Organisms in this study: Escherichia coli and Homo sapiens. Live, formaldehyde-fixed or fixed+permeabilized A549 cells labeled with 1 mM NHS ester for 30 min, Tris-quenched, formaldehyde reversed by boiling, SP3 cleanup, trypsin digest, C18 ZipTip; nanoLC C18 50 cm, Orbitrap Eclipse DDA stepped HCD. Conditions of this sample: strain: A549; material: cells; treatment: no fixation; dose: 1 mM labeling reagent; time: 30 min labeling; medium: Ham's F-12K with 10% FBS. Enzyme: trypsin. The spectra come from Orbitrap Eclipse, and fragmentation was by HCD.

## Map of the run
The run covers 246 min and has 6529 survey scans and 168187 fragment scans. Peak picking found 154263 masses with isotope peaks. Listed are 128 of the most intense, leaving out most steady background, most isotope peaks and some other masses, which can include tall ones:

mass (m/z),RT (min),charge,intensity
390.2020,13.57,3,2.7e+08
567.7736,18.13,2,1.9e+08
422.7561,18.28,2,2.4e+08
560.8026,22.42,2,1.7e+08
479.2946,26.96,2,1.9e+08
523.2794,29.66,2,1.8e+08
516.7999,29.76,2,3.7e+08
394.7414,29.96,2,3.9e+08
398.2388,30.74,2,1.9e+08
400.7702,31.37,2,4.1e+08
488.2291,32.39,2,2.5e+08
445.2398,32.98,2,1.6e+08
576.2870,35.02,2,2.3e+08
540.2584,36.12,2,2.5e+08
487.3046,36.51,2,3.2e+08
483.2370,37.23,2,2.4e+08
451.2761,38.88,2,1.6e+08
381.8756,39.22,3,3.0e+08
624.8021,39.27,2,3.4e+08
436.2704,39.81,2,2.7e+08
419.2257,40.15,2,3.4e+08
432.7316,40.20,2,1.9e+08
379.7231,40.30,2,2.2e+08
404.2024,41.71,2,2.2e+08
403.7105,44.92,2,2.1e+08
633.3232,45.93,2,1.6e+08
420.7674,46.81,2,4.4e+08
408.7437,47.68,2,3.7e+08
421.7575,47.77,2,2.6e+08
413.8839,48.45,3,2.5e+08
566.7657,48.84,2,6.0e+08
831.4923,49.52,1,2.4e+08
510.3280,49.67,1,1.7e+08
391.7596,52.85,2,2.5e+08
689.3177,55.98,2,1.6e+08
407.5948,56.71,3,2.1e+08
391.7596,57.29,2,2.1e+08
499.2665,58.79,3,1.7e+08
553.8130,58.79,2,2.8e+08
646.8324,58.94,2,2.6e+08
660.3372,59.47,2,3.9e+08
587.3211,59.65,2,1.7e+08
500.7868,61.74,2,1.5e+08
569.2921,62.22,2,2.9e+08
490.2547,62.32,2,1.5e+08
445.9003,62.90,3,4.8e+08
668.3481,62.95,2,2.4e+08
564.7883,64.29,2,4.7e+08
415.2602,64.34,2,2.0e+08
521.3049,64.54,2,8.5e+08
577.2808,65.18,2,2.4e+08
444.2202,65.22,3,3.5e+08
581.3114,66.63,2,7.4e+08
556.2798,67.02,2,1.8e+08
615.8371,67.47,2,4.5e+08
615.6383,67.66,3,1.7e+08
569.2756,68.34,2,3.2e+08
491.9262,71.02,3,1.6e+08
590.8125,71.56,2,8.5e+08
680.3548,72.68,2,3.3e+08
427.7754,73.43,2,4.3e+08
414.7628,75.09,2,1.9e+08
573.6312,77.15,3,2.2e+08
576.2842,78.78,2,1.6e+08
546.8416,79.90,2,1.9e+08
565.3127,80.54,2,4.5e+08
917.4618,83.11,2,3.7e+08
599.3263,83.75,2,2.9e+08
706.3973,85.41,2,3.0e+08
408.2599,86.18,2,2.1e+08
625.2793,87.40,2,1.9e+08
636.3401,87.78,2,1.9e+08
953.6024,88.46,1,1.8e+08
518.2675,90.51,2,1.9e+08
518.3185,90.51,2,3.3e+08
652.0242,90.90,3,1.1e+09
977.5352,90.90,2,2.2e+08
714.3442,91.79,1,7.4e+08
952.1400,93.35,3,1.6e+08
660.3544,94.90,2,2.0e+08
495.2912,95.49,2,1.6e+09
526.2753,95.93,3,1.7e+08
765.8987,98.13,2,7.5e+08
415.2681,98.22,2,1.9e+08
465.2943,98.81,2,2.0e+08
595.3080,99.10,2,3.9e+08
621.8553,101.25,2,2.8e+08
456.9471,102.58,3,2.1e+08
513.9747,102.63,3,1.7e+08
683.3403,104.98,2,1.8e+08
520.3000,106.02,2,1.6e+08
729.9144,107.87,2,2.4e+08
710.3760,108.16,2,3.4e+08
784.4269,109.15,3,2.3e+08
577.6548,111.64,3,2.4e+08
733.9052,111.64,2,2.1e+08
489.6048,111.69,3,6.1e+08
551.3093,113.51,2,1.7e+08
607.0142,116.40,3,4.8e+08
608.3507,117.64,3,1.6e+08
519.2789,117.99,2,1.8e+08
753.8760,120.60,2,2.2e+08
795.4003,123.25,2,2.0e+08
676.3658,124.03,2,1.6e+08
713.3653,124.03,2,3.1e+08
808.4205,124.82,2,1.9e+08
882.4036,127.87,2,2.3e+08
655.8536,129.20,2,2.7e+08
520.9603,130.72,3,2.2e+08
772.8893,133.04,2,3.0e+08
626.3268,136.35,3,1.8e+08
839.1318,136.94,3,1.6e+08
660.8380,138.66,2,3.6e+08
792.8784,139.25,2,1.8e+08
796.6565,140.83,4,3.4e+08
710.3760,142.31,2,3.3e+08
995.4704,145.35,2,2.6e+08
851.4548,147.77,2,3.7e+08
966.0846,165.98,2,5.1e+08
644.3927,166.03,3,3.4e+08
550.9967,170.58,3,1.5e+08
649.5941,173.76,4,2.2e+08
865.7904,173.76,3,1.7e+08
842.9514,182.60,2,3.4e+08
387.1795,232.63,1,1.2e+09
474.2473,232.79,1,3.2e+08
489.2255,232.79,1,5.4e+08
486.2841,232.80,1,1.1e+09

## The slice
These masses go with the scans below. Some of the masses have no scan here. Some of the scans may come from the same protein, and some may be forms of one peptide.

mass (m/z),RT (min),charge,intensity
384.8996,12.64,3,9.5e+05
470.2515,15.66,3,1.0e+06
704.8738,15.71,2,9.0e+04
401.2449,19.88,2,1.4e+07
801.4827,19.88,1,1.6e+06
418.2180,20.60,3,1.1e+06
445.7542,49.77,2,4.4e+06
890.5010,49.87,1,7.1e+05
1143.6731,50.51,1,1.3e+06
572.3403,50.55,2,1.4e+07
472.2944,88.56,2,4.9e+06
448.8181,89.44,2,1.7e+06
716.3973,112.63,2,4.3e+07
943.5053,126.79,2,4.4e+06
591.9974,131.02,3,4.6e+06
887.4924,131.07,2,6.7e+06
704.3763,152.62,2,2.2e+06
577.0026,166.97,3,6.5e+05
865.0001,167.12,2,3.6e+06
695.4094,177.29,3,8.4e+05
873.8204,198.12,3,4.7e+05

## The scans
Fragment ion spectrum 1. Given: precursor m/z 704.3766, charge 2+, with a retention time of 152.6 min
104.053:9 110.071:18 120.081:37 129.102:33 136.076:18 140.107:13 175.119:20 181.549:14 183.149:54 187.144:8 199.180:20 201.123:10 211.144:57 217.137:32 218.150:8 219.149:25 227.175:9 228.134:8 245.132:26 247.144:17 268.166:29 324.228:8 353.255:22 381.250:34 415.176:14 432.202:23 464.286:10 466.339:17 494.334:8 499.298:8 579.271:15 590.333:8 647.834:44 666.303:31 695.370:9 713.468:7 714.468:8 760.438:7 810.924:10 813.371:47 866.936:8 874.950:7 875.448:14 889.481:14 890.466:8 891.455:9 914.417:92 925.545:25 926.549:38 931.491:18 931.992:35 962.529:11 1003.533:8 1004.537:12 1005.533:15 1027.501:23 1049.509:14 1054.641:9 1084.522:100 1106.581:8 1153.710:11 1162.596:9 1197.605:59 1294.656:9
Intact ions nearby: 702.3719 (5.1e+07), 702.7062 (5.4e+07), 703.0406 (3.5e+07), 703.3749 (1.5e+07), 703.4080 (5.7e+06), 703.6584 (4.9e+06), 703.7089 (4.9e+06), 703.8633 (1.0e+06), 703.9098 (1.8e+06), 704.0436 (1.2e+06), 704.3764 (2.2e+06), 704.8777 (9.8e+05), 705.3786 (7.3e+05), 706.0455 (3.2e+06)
Identified fragments:
- 175.119: y1
- 432.202: y3
- 579.271: y4
- 666.303: y5
- 813.371: y6
- 914.417: y7
- 1027.501: y8
- 1084.522: y9
- 1197.605: y10
- 1294.656: y11
- 647.834: y11++
- 211.144: b2
- 324.228: b3
- 381.250: b4
- 494.334: b5
- 415.176: y3-NH3
- 183.149: a2
- 353.255: a4
- 466.339: a5
- 695.370: precursor-H2O++
- 268.166: internal PLG
- 120.081: Imm-F
Proposed peptides:
* LPLGLTFSFPC(+57.02)R, probability 99%
From: Hexokinase HKDC1 (HKDC1, Q2TB90)
Apparently also in the isolation window: MLLC(+57.02)EAVAAVMAK, 2+, precursor 703.86. Ions: y2 218.150, b2 245.132, y6 590.333, y8 760.438, y9 889.481, y10 1049.509, y11 1162.596

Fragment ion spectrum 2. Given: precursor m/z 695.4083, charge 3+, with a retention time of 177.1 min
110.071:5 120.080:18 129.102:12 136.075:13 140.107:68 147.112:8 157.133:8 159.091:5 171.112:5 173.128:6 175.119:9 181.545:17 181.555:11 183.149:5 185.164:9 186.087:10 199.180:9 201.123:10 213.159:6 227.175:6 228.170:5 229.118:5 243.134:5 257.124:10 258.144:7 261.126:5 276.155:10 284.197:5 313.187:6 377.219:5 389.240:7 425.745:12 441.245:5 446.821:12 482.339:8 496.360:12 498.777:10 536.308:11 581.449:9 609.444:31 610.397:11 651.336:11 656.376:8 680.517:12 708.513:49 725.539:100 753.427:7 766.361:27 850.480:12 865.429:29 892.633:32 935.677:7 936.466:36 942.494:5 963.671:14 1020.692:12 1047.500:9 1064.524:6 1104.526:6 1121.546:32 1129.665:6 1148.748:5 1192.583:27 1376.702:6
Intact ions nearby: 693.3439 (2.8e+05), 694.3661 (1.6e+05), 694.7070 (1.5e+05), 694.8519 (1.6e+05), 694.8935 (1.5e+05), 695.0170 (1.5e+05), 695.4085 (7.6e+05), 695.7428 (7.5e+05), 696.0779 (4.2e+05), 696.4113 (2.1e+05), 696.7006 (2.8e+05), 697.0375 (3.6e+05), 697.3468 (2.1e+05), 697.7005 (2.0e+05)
Identified fragments:
- 147.112: y1
- 276.155: y2
- 389.240: y3
- 536.308: y4
- 651.336: y5
- 766.361: y6
- 865.429: y7
- 936.466: y8
- 1064.524: y9
- 1121.546: y10
- 1192.583: y11
- 1376.702: y12
- 496.360: b4
- 609.444: b5
- 708.513: b6
- 892.633: b7
- 446.821: b7++
- 963.671: b8
- 482.339: b8++
- 1020.692: b9
- 1148.748: b10
- 610.397: b11++
- 129.102: y1-H2O
- 258.144: y2-H2O
- 1047.500: y9-NH3
- 1104.526: y10-NH3
- 581.449: a5
- 680.517: a6
- 935.677: a8
- 171.112: internal AV
- 185.164: internal LV-CO
- 186.087: internal GQ
- 199.180: internal II-CO
- 213.159: internal LV
- 227.175: internal II
- 243.134: internal IE
- 257.124: internal AGQ
- 284.197: internal VK(+56.03)
- 313.187: internal K(+56.03)AG
- 441.245: internal K(+56.03)AGQ
- 120.080: Imm-F
Proposed peptides:
* RIILLVK(+56.03)AGQAVDDFIEK, probability 90%
From: 6-phosphogluconate dehydrogenase, decarboxylating (PGD, P52209)

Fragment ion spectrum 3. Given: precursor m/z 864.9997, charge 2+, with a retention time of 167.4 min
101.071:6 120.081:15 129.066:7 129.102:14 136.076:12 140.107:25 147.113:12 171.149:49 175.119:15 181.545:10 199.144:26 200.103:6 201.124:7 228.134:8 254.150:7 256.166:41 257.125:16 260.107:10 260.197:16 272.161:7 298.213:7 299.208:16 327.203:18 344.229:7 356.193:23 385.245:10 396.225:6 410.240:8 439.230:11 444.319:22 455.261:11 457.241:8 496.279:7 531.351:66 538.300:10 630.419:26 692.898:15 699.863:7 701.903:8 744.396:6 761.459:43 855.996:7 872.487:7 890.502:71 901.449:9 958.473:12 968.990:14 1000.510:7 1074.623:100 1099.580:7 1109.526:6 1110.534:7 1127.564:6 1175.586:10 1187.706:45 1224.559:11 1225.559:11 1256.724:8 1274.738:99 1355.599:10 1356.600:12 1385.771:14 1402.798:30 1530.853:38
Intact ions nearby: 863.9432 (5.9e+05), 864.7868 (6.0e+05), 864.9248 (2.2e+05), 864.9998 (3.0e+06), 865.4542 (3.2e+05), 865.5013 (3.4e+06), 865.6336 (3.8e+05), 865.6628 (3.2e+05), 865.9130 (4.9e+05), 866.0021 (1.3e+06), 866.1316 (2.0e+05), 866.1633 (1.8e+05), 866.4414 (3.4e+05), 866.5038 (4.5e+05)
Identified fragments:
- 147.113: y1
- 260.197: y2
- 444.319: y3
- 531.351: y4
- 630.419: y5
- 761.459: y6
- 890.502: y7
- 1074.623: y8
- 1187.706: y9
- 1274.738: y10
- 1402.798: y11
- 701.903: y11++
- 1530.853: y13
- 199.144: b2
- 256.166: b3
- 327.203: b4
- 455.261: b5
- 1099.580: b10
- 129.102: y1-H2O
- 872.487: y7-H2O
- 1256.724: y10-H2O
- 1385.771: y11-NH3
- 692.898: y11-H2O++
- 171.149: a2
- 299.208: a4
- 855.996: precursor-H2O++
- 129.066: internal GA
- 200.103: internal AQ
- 201.124: internal SL
- 228.134: internal VGA
- 254.150: internal SK(+56.03)-H2O
- 257.125: internal GAQ
- 272.161: internal SK(+56.03)
- 298.213: internal LK(+56.03)
- 356.193: internal VGAQ
- 385.245: internal SLK(+56.03)
- 101.071: Imm-Q
Proposed peptides:
* VVGAQSLK(+56.03)EMVSK(+56.03)LK, probability 90%
From: 6-phosphogluconate dehydrogenase, decarboxylating (PGD, P52209)

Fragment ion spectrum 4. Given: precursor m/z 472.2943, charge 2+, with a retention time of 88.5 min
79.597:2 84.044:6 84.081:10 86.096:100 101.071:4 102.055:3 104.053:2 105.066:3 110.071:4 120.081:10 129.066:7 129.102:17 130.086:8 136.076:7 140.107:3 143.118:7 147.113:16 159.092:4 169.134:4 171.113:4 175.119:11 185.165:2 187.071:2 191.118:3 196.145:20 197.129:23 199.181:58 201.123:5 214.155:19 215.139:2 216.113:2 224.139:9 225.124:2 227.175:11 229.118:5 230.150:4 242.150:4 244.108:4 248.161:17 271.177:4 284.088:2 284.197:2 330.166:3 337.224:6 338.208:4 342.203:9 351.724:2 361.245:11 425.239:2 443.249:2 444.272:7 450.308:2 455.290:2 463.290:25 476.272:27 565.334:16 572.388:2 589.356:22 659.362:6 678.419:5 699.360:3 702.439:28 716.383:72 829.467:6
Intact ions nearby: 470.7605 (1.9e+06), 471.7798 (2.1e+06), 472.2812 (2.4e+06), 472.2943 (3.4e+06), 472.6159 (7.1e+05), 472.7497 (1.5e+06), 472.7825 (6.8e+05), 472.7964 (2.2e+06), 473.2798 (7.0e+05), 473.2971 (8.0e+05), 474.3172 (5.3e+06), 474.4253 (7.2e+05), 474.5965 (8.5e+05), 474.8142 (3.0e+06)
Identified fragments:
- 147.113: y1
- 248.161: y2
- 361.245: y3
- 476.272: y4
- 589.356: y5
- 702.439: y6
- 351.724: y6++
- 242.150: b2
- 129.102: y1-H2O
- 130.086: y1-NH3
- 230.150: y2-H2O
- 224.139: b2-H2O
- 225.124: b2-NH3
- 337.224: b3-H2O
- 338.208: b3-NH3
- 450.308: b4-H2O
- 565.334: b5-H2O
- 678.419: b6-H2O
- 101.071: a1
- 214.155: a2
- 463.290: precursor-H2O++
- 197.129: internal LT-H2O
- 199.181: internal IL-CO
- 201.123: internal ID-CO
- 215.139: internal LT
- 227.175: internal IL
- 229.118: internal ID
- 330.166: internal DLT
- 342.203: internal LID
- 443.249: internal IDLT
- 455.290: internal ILID
- 84.044: Imm-Q-NH3
- 84.081: Imm-K-NH3
- 86.096: Imm-L/I
Proposed peptides:
* QILIDLTK, probability 99%
From: Hexokinase HKDC1 (HKDC1, Q2TB90)

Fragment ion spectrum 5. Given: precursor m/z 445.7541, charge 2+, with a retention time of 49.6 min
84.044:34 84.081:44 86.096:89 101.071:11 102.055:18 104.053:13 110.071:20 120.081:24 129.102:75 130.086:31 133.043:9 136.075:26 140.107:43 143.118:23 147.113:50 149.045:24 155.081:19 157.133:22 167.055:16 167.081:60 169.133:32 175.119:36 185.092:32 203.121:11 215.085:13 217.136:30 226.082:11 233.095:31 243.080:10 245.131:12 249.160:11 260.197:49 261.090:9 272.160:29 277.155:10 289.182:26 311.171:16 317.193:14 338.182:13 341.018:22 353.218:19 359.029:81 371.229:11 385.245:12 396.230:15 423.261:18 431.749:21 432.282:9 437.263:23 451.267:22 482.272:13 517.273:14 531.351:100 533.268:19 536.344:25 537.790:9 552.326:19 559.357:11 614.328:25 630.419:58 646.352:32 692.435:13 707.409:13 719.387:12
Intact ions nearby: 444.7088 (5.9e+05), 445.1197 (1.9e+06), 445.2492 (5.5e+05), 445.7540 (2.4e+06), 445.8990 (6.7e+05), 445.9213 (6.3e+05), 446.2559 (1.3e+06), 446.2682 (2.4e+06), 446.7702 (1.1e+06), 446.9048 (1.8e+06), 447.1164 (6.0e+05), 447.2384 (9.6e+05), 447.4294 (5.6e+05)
Compared with scan 3, this peptide measures about 838.49 Da lighter. Shared peaks include that scan's y1, y2, y4 and y5. Moved by the same mass: scan 3's b10 to 261.090 (b2 here).
Identified fragments:
- 147.113: y1
- 260.197: y2
- 531.351: y4
- 630.419: y5
- 261.090: b2
- 129.102: y1-H2O
- 130.086: y1-NH3
- 243.080: b2-H2O
- 102.055: a1
- 233.095: a2
- 353.218: internal VSK(+56.03)-H2O
- 371.229: internal VSK(+56.03)
- 385.245: internal SK(+56.03)L
- 84.044: Imm-E-H2O
- 84.081: Imm-K-NH3
- 86.096: Imm-L/I
- 104.053: Imm-M
Proposed peptides:
* EMVSK(+56.03)LK, probability 90%
From: 6-phosphogluconate dehydrogenase, decarboxylating (PGD, P52209)

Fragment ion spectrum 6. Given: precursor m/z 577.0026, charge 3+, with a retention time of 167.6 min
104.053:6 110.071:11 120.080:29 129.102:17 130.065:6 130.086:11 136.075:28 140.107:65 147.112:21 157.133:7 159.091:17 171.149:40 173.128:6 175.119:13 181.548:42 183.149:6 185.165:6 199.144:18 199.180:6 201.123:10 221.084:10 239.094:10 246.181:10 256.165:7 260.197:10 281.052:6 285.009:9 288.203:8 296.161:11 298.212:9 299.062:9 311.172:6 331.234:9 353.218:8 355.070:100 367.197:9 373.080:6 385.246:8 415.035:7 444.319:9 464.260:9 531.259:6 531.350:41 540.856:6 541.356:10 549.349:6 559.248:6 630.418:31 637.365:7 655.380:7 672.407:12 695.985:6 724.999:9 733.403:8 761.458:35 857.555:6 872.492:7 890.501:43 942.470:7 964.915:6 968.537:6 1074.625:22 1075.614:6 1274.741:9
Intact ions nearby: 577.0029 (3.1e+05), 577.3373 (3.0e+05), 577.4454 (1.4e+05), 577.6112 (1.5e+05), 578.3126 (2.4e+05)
Same neutral mass as scan 3, in a different charge state and at about the same time. Shared peaks include that scan's y2, y3, y4, y5, y6, y7, y8 and y10.
Identified fragments:
- 147.112: y1
- 260.197: y2
- 444.319: y3
- 531.350: y4
- 630.418: y5
- 761.458: y6
- 890.501: y7
- 1074.625: y8
- 1274.741: y10
- 199.144: b2
- 256.165: b3
- 655.380: b7
- 968.537: b9
- 129.102: y1-H2O
- 130.086: y1-NH3
- 872.492: y7-H2O
- 637.365: b7-H2O
- 171.149: a2
- 385.246: internal SLK(+56.03)
- 104.053: Imm-M
Proposed peptides:
* VVGAQSLK(+56.03)EMVSK(+56.03)LK, probability 90%
From: 6-phosphogluconate dehydrogenase, decarboxylating (PGD, P52209)

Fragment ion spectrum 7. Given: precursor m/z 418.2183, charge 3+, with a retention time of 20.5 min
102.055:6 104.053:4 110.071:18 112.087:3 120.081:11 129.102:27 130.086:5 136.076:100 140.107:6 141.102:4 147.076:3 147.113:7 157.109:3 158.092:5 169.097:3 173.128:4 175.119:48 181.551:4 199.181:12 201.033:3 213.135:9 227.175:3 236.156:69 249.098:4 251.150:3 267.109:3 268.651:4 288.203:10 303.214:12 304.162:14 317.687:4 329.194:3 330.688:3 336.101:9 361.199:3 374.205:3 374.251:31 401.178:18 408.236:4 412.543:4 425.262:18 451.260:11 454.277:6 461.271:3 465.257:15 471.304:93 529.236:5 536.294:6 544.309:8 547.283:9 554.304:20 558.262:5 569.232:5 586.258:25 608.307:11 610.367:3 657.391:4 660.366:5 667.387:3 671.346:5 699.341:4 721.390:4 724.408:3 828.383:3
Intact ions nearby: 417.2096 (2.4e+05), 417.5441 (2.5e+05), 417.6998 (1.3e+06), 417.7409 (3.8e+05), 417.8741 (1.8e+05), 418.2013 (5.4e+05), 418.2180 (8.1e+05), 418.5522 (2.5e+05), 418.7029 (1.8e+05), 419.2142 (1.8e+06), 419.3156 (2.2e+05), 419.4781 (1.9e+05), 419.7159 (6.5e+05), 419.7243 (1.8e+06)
Identified fragments:
- 175.119: y1
- 288.203: y2
- 425.262: y3
- 213.135: y3++
- 554.304: y4
- 667.387: y5
- 724.408: y6
- 401.178: b3
- 529.236: b4
- 586.258: b5
- 699.341: b6
- 828.383: b7
- 157.109: y1-H2O
- 158.092: y1-NH3
- 408.236: y3-NH3
- 536.294: y4-H2O
- 268.651: y4-H2O++
- 569.232: b5-NH3
- 558.262: a5
- 671.346: a6
- 412.543: precursor-NH3+++
- 102.055: Imm-E
- 110.071: Imm-H
- 112.087: Imm-R-NH3
Proposed peptides:
* REDQGLEHLR, probability 99%
From: Hexokinase HKDC1 (HKDC1, Q2TB90)

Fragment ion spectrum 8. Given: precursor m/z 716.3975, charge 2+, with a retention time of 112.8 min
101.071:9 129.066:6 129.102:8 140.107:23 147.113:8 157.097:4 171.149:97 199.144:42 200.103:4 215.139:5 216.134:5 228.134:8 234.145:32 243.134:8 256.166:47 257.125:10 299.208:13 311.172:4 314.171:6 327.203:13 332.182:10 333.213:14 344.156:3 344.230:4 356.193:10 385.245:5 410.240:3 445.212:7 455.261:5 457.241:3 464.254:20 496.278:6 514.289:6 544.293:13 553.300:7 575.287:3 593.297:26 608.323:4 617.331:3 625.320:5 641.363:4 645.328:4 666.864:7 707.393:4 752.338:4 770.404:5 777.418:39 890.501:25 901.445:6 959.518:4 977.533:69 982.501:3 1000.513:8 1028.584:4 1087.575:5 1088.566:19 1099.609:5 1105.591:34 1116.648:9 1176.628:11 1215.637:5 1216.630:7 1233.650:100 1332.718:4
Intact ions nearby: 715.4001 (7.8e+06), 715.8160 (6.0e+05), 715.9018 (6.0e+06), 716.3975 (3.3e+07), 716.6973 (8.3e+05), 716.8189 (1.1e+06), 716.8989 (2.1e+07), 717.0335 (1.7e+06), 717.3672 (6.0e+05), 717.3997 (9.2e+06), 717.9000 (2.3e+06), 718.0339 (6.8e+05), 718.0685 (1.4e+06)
Compared with scan 3, the neutral mass is about 297.20 Da lighter. Shared peaks include that scan's b2, b3, b4, b5 and y1. Moved by the same mass: scan 3's y4 to 234.145 (y2 here), y5 to 333.213 (y3 here), y6 to 464.254 (y4 here), y7 to 593.297 (y5 here), y8 to 777.418 (y6 here).
Identified fragments:
- 147.113: y1
- 234.145: y2
- 333.213: y3
- 464.254: y4
- 593.297: y5
- 777.418: y6
- 890.501: y7
- 977.533: y8
- 1105.591: y9
- 553.300: y9++
- 1176.628: y10
- 1233.650: y11
- 617.331: y11++
- 1332.718: y12
- 666.864: y12++
- 199.144: b2
- 256.166: b3
- 327.203: b4
- 455.261: b5
- 129.102: y1-H2O
- 216.134: y2-H2O
- 575.287: y5-H2O
- 959.518: y8-H2O
- 1087.575: y9-H2O
- 1088.566: y9-NH3
- 544.293: y9-H2O++
- 1215.637: y11-H2O
- 1216.630: y11-NH3
- 608.323: y11-H2O++
- 171.149: a2
- 299.208: a4
- 707.393: precursor-H2O++
- 129.066: internal GA
- 157.097: internal VG
- 200.103: internal AQ
- 228.134: internal VGA
- 257.125: internal GAQ
- 314.171: internal K(+56.03)E
- 344.156: internal GAQS
- 356.193: internal VGAQ
- 385.245: internal SLK(+56.03)
- 445.212: internal K(+56.03)EM
- 514.289: internal SLK(+56.03)E
- 101.071: Imm-Q
Proposed peptides:
* VVGAQSLK(+56.03)EMVSK, probability 90%
From: 6-phosphogluconate dehydrogenase, decarboxylating (PGD, P52209)

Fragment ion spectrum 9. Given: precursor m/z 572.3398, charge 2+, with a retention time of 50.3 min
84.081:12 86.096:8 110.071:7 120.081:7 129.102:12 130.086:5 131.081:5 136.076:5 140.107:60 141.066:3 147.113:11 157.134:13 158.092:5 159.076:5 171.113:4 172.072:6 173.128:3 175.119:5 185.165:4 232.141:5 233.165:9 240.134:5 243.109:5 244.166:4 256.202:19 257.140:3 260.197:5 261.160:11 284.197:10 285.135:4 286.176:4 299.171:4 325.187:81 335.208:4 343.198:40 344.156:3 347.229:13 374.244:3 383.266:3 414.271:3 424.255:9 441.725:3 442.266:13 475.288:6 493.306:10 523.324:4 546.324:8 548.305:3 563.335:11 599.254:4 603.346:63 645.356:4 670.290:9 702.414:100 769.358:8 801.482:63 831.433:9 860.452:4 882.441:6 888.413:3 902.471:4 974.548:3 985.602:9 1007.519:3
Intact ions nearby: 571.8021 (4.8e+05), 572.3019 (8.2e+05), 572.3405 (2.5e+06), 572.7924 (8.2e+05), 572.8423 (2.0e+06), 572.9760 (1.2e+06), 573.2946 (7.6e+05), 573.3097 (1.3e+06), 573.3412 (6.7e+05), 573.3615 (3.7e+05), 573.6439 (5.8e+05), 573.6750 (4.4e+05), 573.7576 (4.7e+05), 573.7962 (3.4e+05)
Identified fragments:
- 147.113: y1
- 260.197: y2
- 347.229: y3
- 475.288: y4
- 546.324: y5
- 603.346: y6
- 702.414: y7
- 801.482: y8
- 985.602: y9
- 493.306: y9++
- 159.076: b2
- 343.198: b3
- 442.266: b4
- 129.102: y1-H2O
- 130.086: y1-NH3
- 141.066: b2-H2O
- 325.187: b3-H2O
- 424.255: b4-H2O
- 523.324: b5-H2O
- 131.081: a2
- 414.271: a4
- 563.335: precursor-H2O++
- 256.202: internal K(+56.03)V-CO
- 284.197: internal K(+56.03)V
- 286.176: internal TK(+56.03)
- 344.156: internal GAQS
- 383.266: internal K(+56.03)VV
- 84.081: Imm-K-NH3
- 86.096: Imm-L/I
Proposed peptides:
* GTK(+56.03)VVGAQSLK, probability 90%
From: 6-phosphogluconate dehydrogenase, decarboxylating (PGD, P52209)

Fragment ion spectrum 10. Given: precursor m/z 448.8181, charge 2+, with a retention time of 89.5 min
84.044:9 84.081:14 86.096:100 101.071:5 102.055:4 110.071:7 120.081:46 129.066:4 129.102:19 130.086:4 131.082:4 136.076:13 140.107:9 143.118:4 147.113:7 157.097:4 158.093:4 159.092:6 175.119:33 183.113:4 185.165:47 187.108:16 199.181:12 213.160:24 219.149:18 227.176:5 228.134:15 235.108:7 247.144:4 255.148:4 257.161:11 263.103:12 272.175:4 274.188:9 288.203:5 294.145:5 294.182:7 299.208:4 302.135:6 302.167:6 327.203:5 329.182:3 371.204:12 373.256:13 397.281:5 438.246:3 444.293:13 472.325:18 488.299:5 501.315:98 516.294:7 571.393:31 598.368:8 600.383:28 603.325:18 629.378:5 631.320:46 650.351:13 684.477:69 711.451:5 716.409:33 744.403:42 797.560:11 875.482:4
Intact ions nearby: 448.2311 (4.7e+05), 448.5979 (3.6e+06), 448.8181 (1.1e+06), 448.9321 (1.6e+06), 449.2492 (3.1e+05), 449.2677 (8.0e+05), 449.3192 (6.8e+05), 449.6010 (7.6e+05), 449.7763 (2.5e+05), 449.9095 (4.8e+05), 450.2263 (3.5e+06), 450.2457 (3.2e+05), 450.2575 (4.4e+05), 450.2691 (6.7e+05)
Identified fragments:
- 175.119: y1
- 288.203: y2
- 472.325: y3
- 571.393: y4
- 684.477: y5
- 797.560: y6
- 213.160: b2
- 158.093: y1-NH3
- 185.165: a2
- 397.281: internal LVK(+56.03)
- 86.096: Imm-L/I
Proposed peptides:
* VLLVK(+56.03)IR, probability 90%
From: Hexokinase HKDC1 (HKDC1, Q2TB90) (or a close relative)

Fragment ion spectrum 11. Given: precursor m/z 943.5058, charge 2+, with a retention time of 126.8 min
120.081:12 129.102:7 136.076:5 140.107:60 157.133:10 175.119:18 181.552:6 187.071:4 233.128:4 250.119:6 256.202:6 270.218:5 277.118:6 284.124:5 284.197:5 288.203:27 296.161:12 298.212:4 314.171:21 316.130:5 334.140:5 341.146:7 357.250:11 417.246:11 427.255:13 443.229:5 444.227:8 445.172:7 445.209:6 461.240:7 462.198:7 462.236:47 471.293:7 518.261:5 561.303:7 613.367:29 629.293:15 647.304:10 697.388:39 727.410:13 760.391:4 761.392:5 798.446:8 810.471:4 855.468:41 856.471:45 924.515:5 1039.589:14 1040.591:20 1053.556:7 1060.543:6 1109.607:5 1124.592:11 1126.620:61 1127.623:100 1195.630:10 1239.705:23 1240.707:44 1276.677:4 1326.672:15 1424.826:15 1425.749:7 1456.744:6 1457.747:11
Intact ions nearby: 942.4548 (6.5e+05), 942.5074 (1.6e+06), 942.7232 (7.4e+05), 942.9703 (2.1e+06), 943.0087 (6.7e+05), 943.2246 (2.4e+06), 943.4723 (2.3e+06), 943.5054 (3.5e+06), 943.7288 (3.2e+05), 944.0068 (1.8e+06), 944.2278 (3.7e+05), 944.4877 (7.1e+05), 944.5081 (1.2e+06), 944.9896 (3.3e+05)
Identified fragments: none made
Proposed peptides: unidentified

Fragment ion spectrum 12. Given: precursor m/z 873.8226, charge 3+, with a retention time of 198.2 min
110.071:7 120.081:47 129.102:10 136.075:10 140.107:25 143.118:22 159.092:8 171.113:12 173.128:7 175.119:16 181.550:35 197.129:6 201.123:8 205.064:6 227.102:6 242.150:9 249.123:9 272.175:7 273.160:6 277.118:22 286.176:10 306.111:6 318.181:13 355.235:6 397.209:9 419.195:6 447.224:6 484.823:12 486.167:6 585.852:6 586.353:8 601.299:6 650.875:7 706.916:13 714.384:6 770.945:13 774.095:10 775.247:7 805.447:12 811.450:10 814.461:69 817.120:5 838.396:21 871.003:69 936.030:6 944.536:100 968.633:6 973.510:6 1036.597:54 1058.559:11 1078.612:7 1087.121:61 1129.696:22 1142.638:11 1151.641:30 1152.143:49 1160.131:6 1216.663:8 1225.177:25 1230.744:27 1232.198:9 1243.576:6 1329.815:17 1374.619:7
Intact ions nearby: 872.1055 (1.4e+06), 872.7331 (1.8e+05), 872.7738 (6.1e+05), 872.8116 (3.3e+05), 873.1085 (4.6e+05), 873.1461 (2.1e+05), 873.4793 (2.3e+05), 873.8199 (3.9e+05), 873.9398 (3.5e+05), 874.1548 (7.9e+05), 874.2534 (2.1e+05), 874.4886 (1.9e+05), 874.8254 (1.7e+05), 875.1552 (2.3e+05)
Identified fragments:
- 175.119: y1
- 968.633: y8
- 484.823: y8++
- 585.852: y10++
- 706.916: y12++
- 770.945: y13++
- 814.461: y14++
- 871.003: y15++
- 944.536: y16++
- 1036.597: y17++
- 1087.121: y18++
- 1151.641: y19++
- 1225.177: y20++
- 817.120: y20+++
- 171.113: b2
- 318.181: b3
- 447.224: b4
- 805.447: y14-H2O++
- 936.030: y16-NH3++
- 1078.612: y18-NH3++
- 1142.638: y19-H2O++
- 1216.663: y20-NH3++
- 714.384: b6-H2O
- 143.118: a2
- 173.128: internal LS-CO
- 201.123: internal LS
- 242.150: internal QI
- 249.123: internal FE-CO
- 277.118: internal FE
- 286.176: internal TK(+56.03)
- 355.235: internal LLQ
- 120.081: Imm-F
- 586.353: y10++ 13C
- 1152.143: y19++ 13C
Proposed peptides:
* GIFETK(+56.03)FLSQIESDRLALLQVR, probability 90%
From: Hexokinase HKDC1 (HKDC1, Q2TB90) (or a close relative)

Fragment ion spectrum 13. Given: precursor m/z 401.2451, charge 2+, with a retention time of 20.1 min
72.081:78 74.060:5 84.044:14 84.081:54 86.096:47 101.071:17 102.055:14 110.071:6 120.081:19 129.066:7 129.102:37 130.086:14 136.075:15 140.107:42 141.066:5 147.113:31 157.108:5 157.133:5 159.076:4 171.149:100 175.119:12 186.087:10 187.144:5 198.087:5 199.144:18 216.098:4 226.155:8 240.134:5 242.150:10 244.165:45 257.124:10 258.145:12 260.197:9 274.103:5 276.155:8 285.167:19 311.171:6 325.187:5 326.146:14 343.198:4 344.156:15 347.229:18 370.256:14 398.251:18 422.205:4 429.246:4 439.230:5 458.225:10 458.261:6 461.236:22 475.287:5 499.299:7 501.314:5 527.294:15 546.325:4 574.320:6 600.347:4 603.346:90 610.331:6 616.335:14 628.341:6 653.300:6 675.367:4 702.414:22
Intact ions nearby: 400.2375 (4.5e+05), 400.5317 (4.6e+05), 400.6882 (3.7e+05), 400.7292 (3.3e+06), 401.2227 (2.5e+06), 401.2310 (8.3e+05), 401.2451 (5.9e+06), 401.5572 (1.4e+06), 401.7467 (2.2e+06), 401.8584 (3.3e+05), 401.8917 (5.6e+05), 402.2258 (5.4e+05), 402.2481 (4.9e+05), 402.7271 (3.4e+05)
Against scan 9, this peptide measures about 342.19 Da lighter. Recurring here: scan 9's y1, y2, y3, y4, y5, y6 and y7.
Identified fragments:
- 147.113: y1
- 260.197: y2
- 347.229: y3
- 475.287: y4
- 546.325: y5
- 603.346: y6
- 702.414: y7
- 199.144: b2
- 129.102: y1-H2O
- 130.086: y1-NH3
- 458.261: y4-NH3
- 343.198: y7-NH3++
- 171.149: a2
- 129.066: internal GA
- 198.087: internal QS-H2O
- 216.098: internal QS
- 257.124: internal GAQ
- 344.156: internal GAQS
- 72.081: Imm-V
- 84.044: Imm-Q-NH3
- 84.081: Imm-K-NH3
- 86.096: Imm-L/I
- 101.071: Imm-Q
Proposed peptides:
* VVGAQSLK, probability 99%
From: 6-phosphogluconate dehydrogenase, decarboxylating (PGD, P52209)

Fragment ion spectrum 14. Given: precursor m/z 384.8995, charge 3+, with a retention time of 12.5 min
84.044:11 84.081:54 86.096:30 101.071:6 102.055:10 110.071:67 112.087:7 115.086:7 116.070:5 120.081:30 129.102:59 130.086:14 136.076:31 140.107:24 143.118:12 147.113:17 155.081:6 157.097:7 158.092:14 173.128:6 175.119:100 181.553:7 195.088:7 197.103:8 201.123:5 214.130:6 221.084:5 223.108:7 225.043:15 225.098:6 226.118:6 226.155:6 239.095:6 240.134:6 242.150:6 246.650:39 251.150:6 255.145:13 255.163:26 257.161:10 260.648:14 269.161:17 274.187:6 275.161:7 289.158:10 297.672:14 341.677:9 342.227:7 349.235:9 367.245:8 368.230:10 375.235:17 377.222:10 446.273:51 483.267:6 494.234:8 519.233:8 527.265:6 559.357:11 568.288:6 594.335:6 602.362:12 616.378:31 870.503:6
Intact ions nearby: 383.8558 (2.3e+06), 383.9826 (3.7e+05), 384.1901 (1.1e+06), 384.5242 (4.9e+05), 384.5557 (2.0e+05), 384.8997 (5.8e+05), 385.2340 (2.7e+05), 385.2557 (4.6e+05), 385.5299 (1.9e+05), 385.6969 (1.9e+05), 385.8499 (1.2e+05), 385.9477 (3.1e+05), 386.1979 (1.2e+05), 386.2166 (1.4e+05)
Identified fragments:
- 175.119: y1
- 274.187: y2
- 375.235: y3
- 446.273: y4
- 559.357: y5
- 616.378: y6
- 377.222: y7++
- 269.161: b4++
- 594.335: b5
- 297.672: b5++
- 158.092: y1-NH3
- 257.161: y2-NH3
- 260.648: b4-NH3++
- 289.158: b5-NH3++
- 173.128: internal TV-CO
- 195.088: internal HG
- 197.103: internal SH-CO
- 201.123: internal TV
- 225.098: internal SH
- 242.150: internal GLA
- 84.081: Imm-K-NH3
- 86.096: Imm-L/I
- 110.071: Imm-H
- 112.087: Imm-R-NH3
Proposed peptides:
* KK(+56.03)SHGLATVR, probability 80%
* K(+56.03)KSHGLATVR, probability 5%
From: Hexokinase HKDC1 (HKDC1, Q2TB90)

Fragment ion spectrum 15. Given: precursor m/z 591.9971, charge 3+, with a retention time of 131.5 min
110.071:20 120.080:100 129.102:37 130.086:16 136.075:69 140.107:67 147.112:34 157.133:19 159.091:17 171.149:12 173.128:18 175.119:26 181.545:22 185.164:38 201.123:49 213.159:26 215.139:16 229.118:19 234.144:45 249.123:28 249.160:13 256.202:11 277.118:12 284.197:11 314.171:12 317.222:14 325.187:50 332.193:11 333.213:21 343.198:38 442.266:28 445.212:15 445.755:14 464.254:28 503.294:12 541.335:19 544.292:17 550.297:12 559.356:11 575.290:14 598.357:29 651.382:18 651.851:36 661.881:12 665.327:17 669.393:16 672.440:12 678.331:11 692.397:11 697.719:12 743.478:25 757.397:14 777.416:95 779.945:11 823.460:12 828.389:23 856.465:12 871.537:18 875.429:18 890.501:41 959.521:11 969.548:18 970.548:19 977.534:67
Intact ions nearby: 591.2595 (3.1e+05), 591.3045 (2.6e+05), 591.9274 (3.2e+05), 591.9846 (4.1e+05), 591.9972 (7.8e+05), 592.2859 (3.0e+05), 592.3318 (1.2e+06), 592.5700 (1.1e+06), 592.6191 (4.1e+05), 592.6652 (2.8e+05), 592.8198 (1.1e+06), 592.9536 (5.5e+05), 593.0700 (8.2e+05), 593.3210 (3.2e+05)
Against scan 8, the neutral mass is about 342.19 Da heavier. The peaks in common include that scan's y1, y2, y3, y4, y6, y7 and y8. Moved by the same mass: that scan's b2 to 541.335 (b5 here), b3 to 598.357 (b6 here), b4 to 669.393 (b7 here).
Identified fragments:
- 147.112: y1
- 234.144: y2
- 333.213: y3
- 464.254: y4
- 777.416: y6
- 890.501: y7
- 445.755: y7++
- 977.534: y8
- 343.198: b3
- 442.266: b4
- 541.335: b5
- 598.357: b6
- 669.393: b7
- 129.102: y1-H2O
- 130.086: y1-NH3
- 575.290: y5-H2O
- 959.521: y8-H2O
- 544.292: y9-H2O++
- 325.187: b3-H2O
- 651.382: b7-H2O
- 445.212: internal K(+56.03)EM
Proposed peptides:
* GTK(+56.03)VVGAQSLK(+56.03)EMVSK, probability 90%
From: 6-phosphogluconate dehydrogenase, decarboxylating (PGD, P52209)

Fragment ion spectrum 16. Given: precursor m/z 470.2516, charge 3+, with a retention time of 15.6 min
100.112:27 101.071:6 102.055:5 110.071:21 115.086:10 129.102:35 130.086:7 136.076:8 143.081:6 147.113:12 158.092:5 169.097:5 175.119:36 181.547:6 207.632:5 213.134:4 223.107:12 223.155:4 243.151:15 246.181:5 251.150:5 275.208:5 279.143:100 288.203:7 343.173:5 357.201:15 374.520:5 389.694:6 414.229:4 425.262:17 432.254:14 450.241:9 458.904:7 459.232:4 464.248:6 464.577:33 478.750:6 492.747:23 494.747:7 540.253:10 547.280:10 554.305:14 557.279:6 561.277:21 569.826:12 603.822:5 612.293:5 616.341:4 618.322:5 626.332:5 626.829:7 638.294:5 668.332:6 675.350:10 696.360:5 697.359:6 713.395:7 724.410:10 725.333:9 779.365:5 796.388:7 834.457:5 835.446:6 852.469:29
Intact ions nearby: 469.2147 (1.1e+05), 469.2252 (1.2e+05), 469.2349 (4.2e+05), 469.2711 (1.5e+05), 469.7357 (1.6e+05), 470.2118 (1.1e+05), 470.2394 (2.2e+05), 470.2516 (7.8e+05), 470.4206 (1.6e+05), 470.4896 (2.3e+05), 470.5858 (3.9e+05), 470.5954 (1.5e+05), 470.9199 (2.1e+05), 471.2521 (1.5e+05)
Compared with scan 7, the neutral mass is about 156.10 Da heavier. Shared peaks include that scan's y1, y2, y3, y3++, y4 and y6. Shifted by that mass: scan 7's b3 to 557.279 (b4 here).
Identified fragments:
- 175.119: y1
- 288.203: y2
- 425.262: y3
- 213.134: y3++
- 554.305: y4
- 724.410: y6
- 852.469: y7
- 626.829: y10++
- 557.279: b4
- 279.143: b4++
- 343.173: b5++
- 492.747: b8++
- 561.277: b9++
- 158.092: y1-NH3
- 834.457: y7-H2O
- 835.446: y7-NH3
- 540.253: b4-NH3
- 725.333: b6-NH3
- 464.248: precursor-H2O+++
- 464.577: precursor-NH3+++
- 223.155: internal HL-CO
- 251.150: internal HL
- 101.071: Imm-Q
- 102.055: Imm-E
- 110.071: Imm-H
Proposed peptides:
* RREDQGLEHLR, probability 99%
From: Hexokinase HKDC1 (HKDC1, Q2TB90)

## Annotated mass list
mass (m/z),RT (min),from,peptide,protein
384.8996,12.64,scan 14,KK(+56.03)SHGLATVR (site uncertain),HKDC1
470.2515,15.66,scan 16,RREDQGLEHLR,HKDC1
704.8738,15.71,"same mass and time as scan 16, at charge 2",RREDQGLEHLR,HKDC1
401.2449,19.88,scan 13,VVGAQSLK,PGD
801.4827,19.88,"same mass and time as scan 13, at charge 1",VVGAQSLK,PGD
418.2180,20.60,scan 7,REDQGLEHLR,HKDC1
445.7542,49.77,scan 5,EMVSK(+56.03)LK,PGD
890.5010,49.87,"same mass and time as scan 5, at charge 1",EMVSK(+56.03)LK,PGD
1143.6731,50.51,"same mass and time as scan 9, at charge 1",GTK(+56.03)VVGAQSLK,PGD
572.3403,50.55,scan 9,GTK(+56.03)VVGAQSLK,PGD
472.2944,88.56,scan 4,QILIDLTK,HKDC1
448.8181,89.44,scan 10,VLLVK(+56.03)IR,HKDC1 (or a close relative)
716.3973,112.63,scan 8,VVGAQSLK(+56.03)EMVSK,PGD
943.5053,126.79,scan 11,no label,-
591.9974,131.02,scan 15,GTK(+56.03)VVGAQSLK(+56.03)EMVSK,PGD
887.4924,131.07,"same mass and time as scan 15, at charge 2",GTK(+56.03)VVGAQSLK(+56.03)EMVSK,PGD
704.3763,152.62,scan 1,LPLGLTFSFPC(+57.02)R,HKDC1
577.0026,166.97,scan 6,VVGAQSLK(+56.03)EMVSK(+56.03)LK,PGD
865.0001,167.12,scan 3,VVGAQSLK(+56.03)EMVSK(+56.03)LK,PGD
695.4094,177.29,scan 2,RIILLVK(+56.03)AGQAVDDFIEK,PGD
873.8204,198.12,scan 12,GIFETK(+56.03)FLSQIESDRLALLQVR,HKDC1 (or a close relative)

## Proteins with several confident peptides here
- Scans 1, 4, 7, 10, 12, 14 and 16: 7 peptides of Hexokinase HKDC1 (HKDC1, Q2TB90). These scans cover residues 148-159, 501-510, 540-546, 755-762, 779-800 and 844-854 of its 917 residues. 2 of the peptides could also come from a close relative.
- Scans 2, 3, 5, 6, 8, 9, 13 and 15: 7 peptides of 6-phosphogluconate dehydrogenase, decarboxylating (PGD, P52209). These scans cover residues 49-66 and 70-87 of its 483 residues.